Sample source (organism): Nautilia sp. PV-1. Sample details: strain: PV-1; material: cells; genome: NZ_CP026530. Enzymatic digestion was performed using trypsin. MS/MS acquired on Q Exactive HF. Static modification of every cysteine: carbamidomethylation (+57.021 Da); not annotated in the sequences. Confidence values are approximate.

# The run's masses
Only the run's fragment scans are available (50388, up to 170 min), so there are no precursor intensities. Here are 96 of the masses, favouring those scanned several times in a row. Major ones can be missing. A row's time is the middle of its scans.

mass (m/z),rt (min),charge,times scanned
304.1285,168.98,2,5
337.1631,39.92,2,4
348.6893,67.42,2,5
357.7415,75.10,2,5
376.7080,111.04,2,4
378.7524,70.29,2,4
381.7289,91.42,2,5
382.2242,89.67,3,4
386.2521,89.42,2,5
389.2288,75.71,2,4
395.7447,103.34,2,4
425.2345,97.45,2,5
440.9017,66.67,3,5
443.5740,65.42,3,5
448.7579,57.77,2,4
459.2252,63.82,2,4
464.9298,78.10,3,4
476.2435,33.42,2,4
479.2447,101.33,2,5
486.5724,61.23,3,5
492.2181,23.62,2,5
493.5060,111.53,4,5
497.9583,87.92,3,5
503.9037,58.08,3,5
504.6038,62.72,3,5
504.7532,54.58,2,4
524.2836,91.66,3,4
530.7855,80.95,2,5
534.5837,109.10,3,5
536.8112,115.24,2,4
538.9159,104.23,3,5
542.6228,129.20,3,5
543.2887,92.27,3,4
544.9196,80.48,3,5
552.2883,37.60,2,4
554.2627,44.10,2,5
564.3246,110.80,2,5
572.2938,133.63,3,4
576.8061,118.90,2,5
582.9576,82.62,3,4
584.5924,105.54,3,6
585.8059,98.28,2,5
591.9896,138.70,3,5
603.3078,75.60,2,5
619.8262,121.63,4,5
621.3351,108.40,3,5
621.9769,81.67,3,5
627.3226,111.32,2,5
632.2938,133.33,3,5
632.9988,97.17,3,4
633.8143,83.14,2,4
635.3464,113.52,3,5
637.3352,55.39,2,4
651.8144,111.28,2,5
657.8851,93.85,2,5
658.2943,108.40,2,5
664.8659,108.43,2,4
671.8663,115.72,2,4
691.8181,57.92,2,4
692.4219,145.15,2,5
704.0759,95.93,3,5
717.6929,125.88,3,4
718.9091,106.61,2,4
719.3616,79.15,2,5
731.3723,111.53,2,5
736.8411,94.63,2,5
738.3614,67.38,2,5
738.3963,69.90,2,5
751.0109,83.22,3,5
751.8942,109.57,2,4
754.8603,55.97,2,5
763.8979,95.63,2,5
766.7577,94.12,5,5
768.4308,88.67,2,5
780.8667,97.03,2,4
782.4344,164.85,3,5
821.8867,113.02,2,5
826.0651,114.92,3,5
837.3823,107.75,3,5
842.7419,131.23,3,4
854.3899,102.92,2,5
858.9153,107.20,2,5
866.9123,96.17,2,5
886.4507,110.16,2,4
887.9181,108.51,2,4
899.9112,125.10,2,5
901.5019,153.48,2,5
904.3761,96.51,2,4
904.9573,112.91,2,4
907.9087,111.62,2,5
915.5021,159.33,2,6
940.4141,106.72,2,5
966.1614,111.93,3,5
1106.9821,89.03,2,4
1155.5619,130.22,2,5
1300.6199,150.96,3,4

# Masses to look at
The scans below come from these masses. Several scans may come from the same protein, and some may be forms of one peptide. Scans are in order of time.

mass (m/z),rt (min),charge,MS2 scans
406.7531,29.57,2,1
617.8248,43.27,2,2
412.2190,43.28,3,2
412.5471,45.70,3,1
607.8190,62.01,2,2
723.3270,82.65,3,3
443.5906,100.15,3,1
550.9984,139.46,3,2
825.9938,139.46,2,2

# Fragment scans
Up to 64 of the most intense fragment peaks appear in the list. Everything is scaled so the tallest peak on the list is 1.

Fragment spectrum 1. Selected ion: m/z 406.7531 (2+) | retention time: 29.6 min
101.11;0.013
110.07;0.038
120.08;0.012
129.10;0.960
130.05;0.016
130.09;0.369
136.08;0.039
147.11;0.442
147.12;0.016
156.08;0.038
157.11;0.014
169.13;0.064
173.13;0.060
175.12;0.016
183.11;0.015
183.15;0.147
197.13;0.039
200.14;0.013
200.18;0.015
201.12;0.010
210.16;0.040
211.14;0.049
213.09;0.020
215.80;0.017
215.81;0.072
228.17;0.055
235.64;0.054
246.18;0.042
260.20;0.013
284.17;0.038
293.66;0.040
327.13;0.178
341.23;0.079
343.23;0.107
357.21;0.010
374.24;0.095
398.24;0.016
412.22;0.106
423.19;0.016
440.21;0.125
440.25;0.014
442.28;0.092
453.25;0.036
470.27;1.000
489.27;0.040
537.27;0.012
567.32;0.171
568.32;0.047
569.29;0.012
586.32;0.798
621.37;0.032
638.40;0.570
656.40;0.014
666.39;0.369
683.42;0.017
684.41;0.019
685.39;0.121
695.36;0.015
Proposed sequence: RLAEPVK (secure, 98%)
Protein: Isocitrate dehydrogenase [NADP] (NAMH_1235, B9L5J0, Nautilia profundicola)
Peaks accounted for: 101.11 -> imm. K | 129.10 -> y1-H2O | 130.09 -> y1-NH3 | 147.11 -> y1 | 169.13 -> PV-CO internal | 197.13 -> PV internal | 235.64 -> b4 2+ | 246.18 -> y2 | 284.17 -> b5 2+ | 341.23 -> b3 | 343.23 -> y3 | 398.24 -> precursor-NH3 2+ | 442.28 -> a4 | 453.25 -> b4-NH3 | 470.27 -> b4 | 567.32 -> b5 | 638.40 -> a6 | 656.40 -> y6 | 666.39 -> b6
Probably co-isolated: KVPDNLK (2+, m/z 407.24): 228.17 -> b2 | 260.20 -> y2 | 374.24 -> y3 | 440.25 -> b4 | 489.27 -> y4 | 586.32 -> y5 | 685.39 -> y6

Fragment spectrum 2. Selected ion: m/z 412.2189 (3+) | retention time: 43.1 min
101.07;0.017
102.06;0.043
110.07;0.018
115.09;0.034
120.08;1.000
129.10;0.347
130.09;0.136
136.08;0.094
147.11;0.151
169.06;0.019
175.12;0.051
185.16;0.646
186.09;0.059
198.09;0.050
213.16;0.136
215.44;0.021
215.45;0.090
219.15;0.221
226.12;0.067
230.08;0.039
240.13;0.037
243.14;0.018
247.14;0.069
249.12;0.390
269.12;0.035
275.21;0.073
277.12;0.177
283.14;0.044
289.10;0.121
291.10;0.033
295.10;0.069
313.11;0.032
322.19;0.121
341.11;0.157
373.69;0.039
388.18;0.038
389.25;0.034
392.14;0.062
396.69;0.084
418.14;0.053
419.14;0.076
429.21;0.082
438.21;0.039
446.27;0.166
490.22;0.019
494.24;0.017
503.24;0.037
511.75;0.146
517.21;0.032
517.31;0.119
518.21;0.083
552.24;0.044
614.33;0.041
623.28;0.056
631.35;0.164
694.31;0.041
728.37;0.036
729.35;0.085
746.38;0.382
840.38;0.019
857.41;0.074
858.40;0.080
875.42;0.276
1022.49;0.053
Proposed sequence: IVFEDNAGNKK (secure, 99%)
Protein: Isocitrate dehydrogenase [NADP] (NAMH_1235, B9L5J0, Nautilia profundicola)
Peaks accounted for: 102.06 -> imm. E | 120.08 -> imm. F | 129.10 -> y1-H2O | 130.09 -> y1-NH3 | 147.11 -> y1 | 185.16 -> a2 | 213.16 -> b2 | 219.15 -> VF-CO internal | 230.08 -> DN internal | 243.14 -> NK internal | 247.14 -> VF internal | 249.12 -> FE-CO internal | 275.21 -> y2 | 277.12 -> FE internal | 373.69 -> y7 2+ | 389.25 -> y3 | 392.14 -> FED internal | 429.21 -> y8-H2O 2+ | 438.21 -> y8 2+ | 446.27 -> y4 | 503.24 -> y9-NH3 2+ | 511.75 -> y9 2+ | 517.31 -> y5 | 614.33 -> y6-NH3 | 631.35 -> y6 | 728.37 -> y7-H2O | 729.35 -> y7-NH3 | 746.38 -> y7 | 857.41 -> y8-H2O | 858.40 -> y8-NH3 | 875.42 -> y8 | 1022.49 -> y9

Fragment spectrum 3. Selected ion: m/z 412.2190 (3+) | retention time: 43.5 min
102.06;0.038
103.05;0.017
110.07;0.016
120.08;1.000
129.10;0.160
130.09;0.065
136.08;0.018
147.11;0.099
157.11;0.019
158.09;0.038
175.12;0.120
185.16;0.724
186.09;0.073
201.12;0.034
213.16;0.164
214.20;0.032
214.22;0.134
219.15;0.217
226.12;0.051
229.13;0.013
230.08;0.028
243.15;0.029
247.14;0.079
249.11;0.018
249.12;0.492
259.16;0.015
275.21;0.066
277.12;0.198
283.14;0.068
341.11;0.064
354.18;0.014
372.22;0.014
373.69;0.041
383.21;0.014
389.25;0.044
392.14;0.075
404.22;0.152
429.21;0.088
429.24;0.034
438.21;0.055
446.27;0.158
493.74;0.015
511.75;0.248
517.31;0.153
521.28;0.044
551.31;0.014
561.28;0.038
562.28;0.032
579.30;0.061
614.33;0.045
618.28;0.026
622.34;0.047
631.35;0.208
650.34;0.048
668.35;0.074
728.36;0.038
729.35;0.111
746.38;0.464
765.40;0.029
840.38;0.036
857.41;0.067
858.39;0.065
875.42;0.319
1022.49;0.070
The same precursor as scan 2 and at about the same time. Shared peaks include scan 2's y5, y6, y7, y7 2+, y8, y8 2+, y9 and y9 2+.
Proposed sequence: IVFEDNAGNKK (secure, 99%)
Protein: Isocitrate dehydrogenase [NADP] (NAMH_1235, B9L5J0, Nautilia profundicola)
Peaks accounted for: 102.06 -> imm. E | 120.08 -> imm. F | 129.10 -> y1-H2O | 130.09 -> y1-NH3 | 147.11 -> y1 | 185.16 -> a2 | 213.16 -> b2 | 219.15 -> VF-CO internal | 230.08 -> DN internal | 243.15 -> NK internal | 247.14 -> VF internal | 249.12 -> FE-CO internal | 259.16 -> y5 2+ | 275.21 -> y2 | 277.12 -> FE internal | 372.22 -> y3-NH3 | 373.69 -> y7 2+ | 389.25 -> y3 | 392.14 -> FED internal | 429.21 -> y8-H2O 2+ | 429.24 -> y4-NH3 | 438.21 -> y8 2+ | 446.27 -> y4 | 511.75 -> y9 2+ | 517.31 -> y5 | 561.28 -> y10 2+ | 614.33 -> y6-NH3 | 631.35 -> y6 | 728.36 -> y7-H2O | 729.35 -> y7-NH3 | 746.38 -> y7 | 857.41 -> y8-H2O | 858.39 -> y8-NH3 | 875.42 -> y8 | 1022.49 -> y9

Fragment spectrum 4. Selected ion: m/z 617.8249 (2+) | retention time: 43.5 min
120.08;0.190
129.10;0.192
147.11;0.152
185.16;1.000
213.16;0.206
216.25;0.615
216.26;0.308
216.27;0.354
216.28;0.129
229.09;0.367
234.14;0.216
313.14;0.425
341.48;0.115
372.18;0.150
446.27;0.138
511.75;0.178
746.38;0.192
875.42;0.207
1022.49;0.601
The same neutral mass as scan 3, in a different charge state and at about the same time. Shared peaks include scan 3's b2, y1, y4, y7, y8, y9 and y9 2+.
Proposed sequence: IVFEDNAGNKK (secure, 99%)
Protein: Isocitrate dehydrogenase [NADP] (NAMH_1235, B9L5J0, Nautilia profundicola)
Peaks accounted for: 120.08 -> imm. F | 129.10 -> y1-H2O | 147.11 -> y1 | 185.16 -> a2 | 213.16 -> b2 | 446.27 -> y4 | 511.75 -> y9 2+ | 746.38 -> y7 | 875.42 -> y8 | 1022.49 -> y9

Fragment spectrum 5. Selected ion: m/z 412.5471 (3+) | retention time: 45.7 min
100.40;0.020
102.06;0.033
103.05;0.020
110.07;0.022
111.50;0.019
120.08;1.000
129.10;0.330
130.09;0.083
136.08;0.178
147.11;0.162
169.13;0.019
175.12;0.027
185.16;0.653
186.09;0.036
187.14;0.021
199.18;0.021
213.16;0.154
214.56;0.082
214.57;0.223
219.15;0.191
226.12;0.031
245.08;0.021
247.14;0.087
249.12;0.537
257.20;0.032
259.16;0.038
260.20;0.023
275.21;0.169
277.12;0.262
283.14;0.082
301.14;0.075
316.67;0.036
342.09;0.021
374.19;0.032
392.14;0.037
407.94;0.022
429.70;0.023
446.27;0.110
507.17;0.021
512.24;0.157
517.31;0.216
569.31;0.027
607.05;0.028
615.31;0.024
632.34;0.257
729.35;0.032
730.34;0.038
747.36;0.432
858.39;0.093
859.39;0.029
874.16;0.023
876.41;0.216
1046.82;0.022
Against scan 4, this peptide measures about 0.98 Da heavier. The peaks in common include scan 4's b2, y1 and y4. Moved by the same mass, divided by the ion's charge: scan 4's y7 to 747.36, y8 to 876.41, y9 2+ to 512.24.
Proposed sequence: IVFEDN[+0.9840]AGNKK (secure, 99%)
Protein: Isocitrate dehydrogenase [NADP] (NAMH_1235, B9L5J0, Nautilia profundicola)
Peaks accounted for: 102.06 -> imm. E | 120.08 -> imm. F | 129.10 -> y1-H2O | 130.09 -> y1-NH3 | 147.11 -> y1 | 185.16 -> a2 | 213.16 -> b2 | 219.15 -> VF-CO internal | 245.08 -> ED internal | 247.14 -> VF internal | 249.12 -> FE-CO internal | 257.20 -> y2-H2O | 259.16 -> y5 2+ | 275.21 -> y2 | 277.12 -> FE internal | 316.67 -> y6 2+ | 374.19 -> y7 2+ | 392.14 -> FED internal | 429.70 -> y8-H2O 2+ | 446.27 -> y4 | 507.17 -> FEDN[+0.9840] internal | 512.24 -> y9 2+ | 517.31 -> y5 | 615.31 -> y6-NH3 | 632.34 -> y6 | 729.35 -> y7-H2O | 730.34 -> y7-NH3 | 747.36 -> y7 | 858.39 -> y8-H2O | 859.39 -> y8-NH3 | 876.41 -> y8

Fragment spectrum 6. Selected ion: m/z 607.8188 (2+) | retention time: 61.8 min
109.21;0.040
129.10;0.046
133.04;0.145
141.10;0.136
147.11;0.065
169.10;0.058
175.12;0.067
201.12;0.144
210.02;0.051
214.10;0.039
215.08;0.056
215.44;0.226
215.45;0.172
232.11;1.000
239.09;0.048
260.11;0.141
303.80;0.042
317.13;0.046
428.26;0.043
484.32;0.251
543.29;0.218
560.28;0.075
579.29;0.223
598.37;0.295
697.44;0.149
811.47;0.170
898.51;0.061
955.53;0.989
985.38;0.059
Proposed sequence: CVGSNVNPVLR (secure, 99%)
Protein: Isocitrate dehydrogenase [NADP] (NAMH_1235, B9L5J0, Nautilia profundicola)
Peaks accounted for: 133.04 -> a1 | 175.12 -> y1 | 232.11 -> a2 | 260.11 -> b2 | 317.13 -> b3 | 484.32 -> y4 | 598.37 -> y5 | 697.44 -> y6 | 811.47 -> y7 | 898.51 -> y8 | 955.53 -> y9

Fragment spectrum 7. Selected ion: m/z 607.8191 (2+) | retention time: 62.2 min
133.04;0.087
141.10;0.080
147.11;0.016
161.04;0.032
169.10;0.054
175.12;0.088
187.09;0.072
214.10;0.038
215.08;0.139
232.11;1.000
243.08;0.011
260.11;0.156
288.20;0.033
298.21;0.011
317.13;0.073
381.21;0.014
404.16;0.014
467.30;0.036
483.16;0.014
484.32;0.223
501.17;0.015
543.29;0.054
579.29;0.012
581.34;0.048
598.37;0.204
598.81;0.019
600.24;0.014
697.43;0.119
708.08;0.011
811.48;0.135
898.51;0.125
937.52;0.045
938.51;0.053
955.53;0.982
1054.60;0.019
Same precursor as scan 6 and at about the same time. Shared peaks include scan 6's b3, y1, y4, y5, y6, y7, y8 and y9.
Proposed sequence: CVGSNVNPVLR (secure, 99%)
Protein: Isocitrate dehydrogenase [NADP] (NAMH_1235, B9L5J0, Nautilia profundicola)
Peaks accounted for: 133.04 -> a1 | 175.12 -> y1 | 232.11 -> a2 | 260.11 -> b2 | 288.20 -> y2 | 317.13 -> b3 | 404.16 -> b4 | 467.30 -> y4-NH3 | 484.32 -> y4 | 501.17 -> b5-NH3 | 581.34 -> y5-NH3 | 598.37 -> y5 | 598.81 -> precursor-H2O 2+ | 600.24 -> b6-NH3 | 697.43 -> y6 | 811.48 -> y7 | 898.51 -> y8 | 937.52 -> y9-H2O | 938.51 -> y9-NH3 | 955.53 -> y9 | 1054.60 -> y10

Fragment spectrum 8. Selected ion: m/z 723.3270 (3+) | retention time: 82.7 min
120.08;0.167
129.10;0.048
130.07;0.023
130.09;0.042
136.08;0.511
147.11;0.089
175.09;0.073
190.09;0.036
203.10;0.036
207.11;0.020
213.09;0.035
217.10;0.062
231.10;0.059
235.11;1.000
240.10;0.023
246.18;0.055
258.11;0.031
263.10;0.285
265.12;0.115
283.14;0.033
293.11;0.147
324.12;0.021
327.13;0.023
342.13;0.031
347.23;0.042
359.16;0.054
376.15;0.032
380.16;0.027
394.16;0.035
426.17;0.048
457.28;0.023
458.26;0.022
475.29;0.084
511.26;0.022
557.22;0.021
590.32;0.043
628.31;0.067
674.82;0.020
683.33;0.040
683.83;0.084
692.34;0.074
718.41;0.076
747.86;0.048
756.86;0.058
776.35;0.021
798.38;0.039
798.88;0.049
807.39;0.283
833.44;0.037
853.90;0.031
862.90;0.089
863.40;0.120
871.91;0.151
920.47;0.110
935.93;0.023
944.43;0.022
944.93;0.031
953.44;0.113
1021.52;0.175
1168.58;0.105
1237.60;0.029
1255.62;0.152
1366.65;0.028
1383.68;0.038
Proposed sequence: DFYETEQSFTSDKDQTVK (secure, 99%)
Protein: Isocitrate dehydrogenase [NADP] (NAMH_1235, B9L5J0, Nautilia profundicola)
Peaks accounted for: 120.08 -> imm. F | 129.10 -> y1-H2O | 130.09 -> y1-NH3 | 136.08 -> imm. Y | 147.11 -> y1 | 203.10 -> ET-CO internal | 213.09 -> ET-H2O internal | 231.10 -> ET internal | 235.11 -> a2 | 240.10 -> EQ-H2O internal | 246.18 -> y2 | 258.11 -> EQ internal | 263.10 -> b2 | 265.12 -> YE-CO internal | 293.11 -> YE internal | 347.23 -> y3 | 359.16 -> TEQ internal | 376.15 -> YET-H2O internal | 394.16 -> YET internal | 426.17 -> b3 | 457.28 -> y4-H2O | 458.26 -> y4-NH3 | 475.29 -> y4 | 511.26 -> y9 2+ | 590.32 -> y5 | 628.31 -> y11 2+ | 683.33 -> y12-H2O 2+ | 683.83 -> y12-NH3 2+ | 692.34 -> y12 2+ | 718.41 -> y6 | 747.86 -> y13-H2O 2+ | 756.86 -> y13 2+ | 798.38 -> y14-H2O 2+ | 798.88 -> y14-NH3 2+ | 807.39 -> y14 2+ | 833.44 -> y7 | 862.90 -> y15-H2O 2+ | 863.40 -> y15-H2O 2+ M+1 | 871.91 -> y15 2+ | 920.47 -> y8 | 944.43 -> y16-H2O 2+ | 944.93 -> y16-NH3 2+ | 953.44 -> y16 2+ | 1021.52 -> y9 | 1168.58 -> y10 | 1237.60 -> y11-H2O | 1255.62 -> y11 | 1366.65 -> y12-NH3 | 1383.68 -> y12

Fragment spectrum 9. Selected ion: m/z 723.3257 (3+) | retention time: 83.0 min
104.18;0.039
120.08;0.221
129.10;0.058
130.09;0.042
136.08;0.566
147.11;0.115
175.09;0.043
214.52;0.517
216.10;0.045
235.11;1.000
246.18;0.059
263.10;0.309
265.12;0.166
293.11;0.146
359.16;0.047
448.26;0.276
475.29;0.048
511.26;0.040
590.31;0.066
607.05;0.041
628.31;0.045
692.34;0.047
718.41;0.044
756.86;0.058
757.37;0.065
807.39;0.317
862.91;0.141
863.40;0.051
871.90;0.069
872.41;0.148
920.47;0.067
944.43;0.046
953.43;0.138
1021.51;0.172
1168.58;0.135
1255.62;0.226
The same precursor as scan 8 and at about the same time. Recurring here: scan 8's y10, y11, y11 2+, y12 2+, y13 2+, y14 2+, y15 2+ and y16 2+.
Proposed sequence: DFYETEQSFTSDKDQTVK (secure, 99%)
Protein: Isocitrate dehydrogenase [NADP] (NAMH_1235, B9L5J0, Nautilia profundicola)
Peaks accounted for: 120.08 -> imm. F | 129.10 -> y1-H2O | 130.09 -> y1-NH3 | 136.08 -> imm. Y | 147.11 -> y1 | 216.10 -> QS internal | 235.11 -> a2 | 246.18 -> y2 | 263.10 -> b2 | 265.12 -> YE-CO internal | 293.11 -> YE internal | 359.16 -> TEQ internal | 475.29 -> y4 | 511.26 -> y9 2+ | 590.31 -> y5 | 628.31 -> y11 2+ | 692.34 -> y12 2+ | 718.41 -> y6 | 756.86 -> y13 2+ | 757.37 -> y13 2+ M+1 | 807.39 -> y14 2+ | 862.91 -> y15-H2O 2+ | 863.40 -> y15-NH3 2+ | 871.90 -> y15 2+ | 920.47 -> y8 | 944.43 -> y16-H2O 2+ | 953.43 -> y16 2+ | 1021.51 -> y9 | 1168.58 -> y10 | 1255.62 -> y11

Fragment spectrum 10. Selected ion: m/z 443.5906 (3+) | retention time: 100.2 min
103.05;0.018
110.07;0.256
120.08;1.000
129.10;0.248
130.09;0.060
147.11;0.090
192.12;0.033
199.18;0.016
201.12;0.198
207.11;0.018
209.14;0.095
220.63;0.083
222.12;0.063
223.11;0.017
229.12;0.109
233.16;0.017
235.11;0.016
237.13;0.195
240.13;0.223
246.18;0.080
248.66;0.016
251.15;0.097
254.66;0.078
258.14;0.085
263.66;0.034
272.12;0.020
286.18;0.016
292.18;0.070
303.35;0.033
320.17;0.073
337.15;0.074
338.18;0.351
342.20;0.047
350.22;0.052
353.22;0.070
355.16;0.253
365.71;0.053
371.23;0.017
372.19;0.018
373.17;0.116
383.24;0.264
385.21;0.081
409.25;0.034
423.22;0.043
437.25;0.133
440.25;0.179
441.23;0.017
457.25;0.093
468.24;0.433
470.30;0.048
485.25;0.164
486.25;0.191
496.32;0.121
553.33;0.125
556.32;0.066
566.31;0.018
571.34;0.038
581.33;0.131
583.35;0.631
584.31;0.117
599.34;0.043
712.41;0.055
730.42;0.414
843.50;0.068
Proposed sequence: EKDILFSLHVK (secure, 99%)
Protein: Isocitrate dehydrogenase [NADP] (NAMH_1235, B9L5J0, Nautilia profundicola)
Peaks accounted for: 110.07 -> imm. H | 120.08 -> imm. F | 129.10 -> y1-H2O | 130.09 -> y1-NH3 | 147.11 -> y1 | 192.12 -> y3 2+ | 201.12 -> SL internal | 207.11 -> FS-CO internal | 209.14 -> HV-CO internal | 229.12 -> DI internal | 235.11 -> FS internal | 237.13 -> HV internal | 240.13 -> b2-H2O | 246.18 -> y2 | 248.66 -> y4 2+ | 251.15 -> LH internal | 258.14 -> b2 | 292.18 -> y5 2+ | 320.17 -> SLH-H2O internal | 338.18 -> SLH internal | 342.20 -> DIL internal | 350.22 -> LHV internal | 355.16 -> b3-H2O | 365.71 -> y6 2+ | 373.17 -> b3 | 383.24 -> y3 | 437.25 -> SLHV internal | 468.24 -> b4-H2O | 470.30 -> KDIL internal | 485.25 -> FSLH internal | 486.25 -> b4 | 496.32 -> y4 | 571.34 -> a5 | 581.33 -> b5-H2O | 583.35 -> y5 | 599.34 -> b5 | 712.41 -> y6-H2O | 730.42 -> y6 | 843.50 -> y7

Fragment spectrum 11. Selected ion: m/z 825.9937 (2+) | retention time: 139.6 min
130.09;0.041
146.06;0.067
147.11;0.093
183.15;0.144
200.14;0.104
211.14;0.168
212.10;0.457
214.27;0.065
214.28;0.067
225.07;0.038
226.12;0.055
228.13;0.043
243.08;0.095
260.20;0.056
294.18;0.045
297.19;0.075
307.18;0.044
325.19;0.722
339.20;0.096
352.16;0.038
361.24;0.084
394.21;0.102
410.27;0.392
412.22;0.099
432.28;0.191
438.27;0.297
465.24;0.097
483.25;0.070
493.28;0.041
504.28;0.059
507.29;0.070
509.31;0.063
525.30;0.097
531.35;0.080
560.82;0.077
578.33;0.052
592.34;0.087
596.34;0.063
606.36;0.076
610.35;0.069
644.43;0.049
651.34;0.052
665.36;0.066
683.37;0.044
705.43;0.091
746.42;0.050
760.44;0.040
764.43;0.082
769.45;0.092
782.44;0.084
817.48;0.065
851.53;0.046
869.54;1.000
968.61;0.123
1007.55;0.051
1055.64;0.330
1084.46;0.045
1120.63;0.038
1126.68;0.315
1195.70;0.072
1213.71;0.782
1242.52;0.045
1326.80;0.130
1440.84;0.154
Proposed sequence: LPNISASVPQLVATIK (secure, 99%)
Protein: Isocitrate dehydrogenase [NADP] (NAMH_1235, B9L5J0, Nautilia profundicola)
Peaks accounted for: 130.09 -> y1-NH3 | 147.11 -> y1 | 183.15 -> a2 | 200.14 -> NI-CO internal | 211.14 -> b2 | 212.10 -> PN internal | 226.12 -> PQ internal | 228.13 -> NI internal | 260.20 -> y2 | 297.19 -> a3 | 307.18 -> b3-H2O | 325.19 -> b3 | 339.20 -> PQL internal | 361.24 -> y3 | 410.27 -> a4 | 412.22 -> PNIS internal | 432.28 -> y4 | 438.27 -> b4 | 483.25 -> PNISA internal | 507.29 -> b5-H2O | 509.31 -> PQLVA internal | 525.30 -> b5 | 531.35 -> y5 | 578.33 -> b6-H2O | 596.34 -> b6 | 610.35 -> PQLVAT internal | 644.43 -> y6 | 665.36 -> b7-H2O | 683.37 -> b7 | 760.44 -> y15-H2O 2+ | 764.43 -> b8-H2O | 769.45 -> y15 2+ | 782.44 -> b8 | 817.48 -> precursor-NH3 2+ | 851.53 -> y8-H2O | 869.54 -> y8 | 968.61 -> y9 | 1007.55 -> b10 | 1055.64 -> y10 | 1120.63 -> b11 | 1126.68 -> y11 | 1195.70 -> y12-H2O | 1213.71 -> y12 | 1326.80 -> y13 | 1440.84 -> y14

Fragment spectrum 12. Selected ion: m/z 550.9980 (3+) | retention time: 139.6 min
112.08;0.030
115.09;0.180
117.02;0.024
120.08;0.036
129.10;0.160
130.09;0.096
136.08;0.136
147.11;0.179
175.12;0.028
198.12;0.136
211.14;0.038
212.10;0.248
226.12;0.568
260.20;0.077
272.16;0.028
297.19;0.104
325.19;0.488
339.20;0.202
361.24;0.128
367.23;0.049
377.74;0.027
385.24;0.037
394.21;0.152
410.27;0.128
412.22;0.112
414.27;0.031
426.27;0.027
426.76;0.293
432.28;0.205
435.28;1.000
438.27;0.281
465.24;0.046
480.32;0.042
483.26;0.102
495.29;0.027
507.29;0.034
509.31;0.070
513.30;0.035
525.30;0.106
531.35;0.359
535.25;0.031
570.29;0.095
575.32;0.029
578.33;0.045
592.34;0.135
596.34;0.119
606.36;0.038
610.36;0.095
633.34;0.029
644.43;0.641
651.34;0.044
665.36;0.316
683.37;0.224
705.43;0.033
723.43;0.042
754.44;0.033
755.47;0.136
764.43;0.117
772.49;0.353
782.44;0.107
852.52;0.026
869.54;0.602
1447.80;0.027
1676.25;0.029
Same neutral mass as scan 11, in a different charge state and at about the same time. Shared peaks include scan 11's b8, y1, y2, y3, y4, y5, y6 and y8.
Proposed sequence: LPNISASVPQLVATIK (secure, 99%)
Protein: Isocitrate dehydrogenase [NADP] (NAMH_1235, B9L5J0, Nautilia profundicola)
Peaks accounted for: 129.10 -> y1-H2O | 130.09 -> y1-NH3 | 147.11 -> y1 | 198.12 -> PQ-CO internal | 211.14 -> b2 | 212.10 -> PN internal | 226.12 -> PQ internal | 260.20 -> y2 | 272.16 -> ISA internal | 297.19 -> a3 | 325.19 -> b3 | 339.20 -> PQL internal | 361.24 -> y3 | 377.74 -> y7-H2O 2+ | 385.24 -> LVAT internal | 410.27 -> a4 | 412.22 -> PNIS internal | 414.27 -> y4-H2O | 426.27 -> y8-H2O 2+ | 426.76 -> y8-NH3 2+ | 432.28 -> y4 | 435.28 -> y8 2+ | 438.27 -> b4 | 483.26 -> PNISA internal | 507.29 -> b5-H2O | 509.31 -> PQLVA internal | 513.30 -> y15 3+ | 525.30 -> b5 | 531.35 -> y5 | 570.29 -> PNISAS internal | 578.33 -> b6-H2O | 596.34 -> b6 | 610.36 -> PQLVAT internal | 644.43 -> y6 | 665.36 -> b7-H2O | 683.37 -> b7 | 754.44 -> a8 | 755.47 -> y7-NH3 | 764.43 -> b8-H2O | 772.49 -> y7 | 782.44 -> b8 | 852.52 -> y8-NH3 | 869.54 -> y8

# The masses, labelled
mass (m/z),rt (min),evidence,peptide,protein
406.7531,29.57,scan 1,RLAEPVK,Isocitrate dehydrogenase [NADP] (B9L5J0)
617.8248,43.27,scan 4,IVFEDNAGNKK,Isocitrate dehydrogenase [NADP] (B9L5J0)
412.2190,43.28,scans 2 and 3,IVFEDNAGNKK,Isocitrate dehydrogenase [NADP] (B9L5J0)
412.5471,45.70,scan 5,IVFEDN[+0.9840]AGNKK,Isocitrate dehydrogenase [NADP] (B9L5J0)
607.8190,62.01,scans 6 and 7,CVGSNVNPVLR,Isocitrate dehydrogenase [NADP] (B9L5J0)
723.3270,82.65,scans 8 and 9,DFYETEQSFTSDKDQTVK,Isocitrate dehydrogenase [NADP] (B9L5J0)
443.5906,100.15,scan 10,EKDILFSLHVK,Isocitrate dehydrogenase [NADP] (B9L5J0)
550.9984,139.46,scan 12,LPNISASVPQLVATIK,Isocitrate dehydrogenase [NADP] (B9L5J0)
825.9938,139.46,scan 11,LPNISASVPQLVATIK,Isocitrate dehydrogenase [NADP] (B9L5J0)

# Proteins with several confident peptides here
- Scans 1, 2, 3, 4, 5, 6, 7, 8, 9, 10, 11 and 12: 6 peptides of Isocitrate dehydrogenase [NADP] (NAMH_1235, B9L5J0, Nautilia profundicola). These scans cover residues 83-98, 129-139, 146-152, 180-208 and 244-254 of its 739 residues.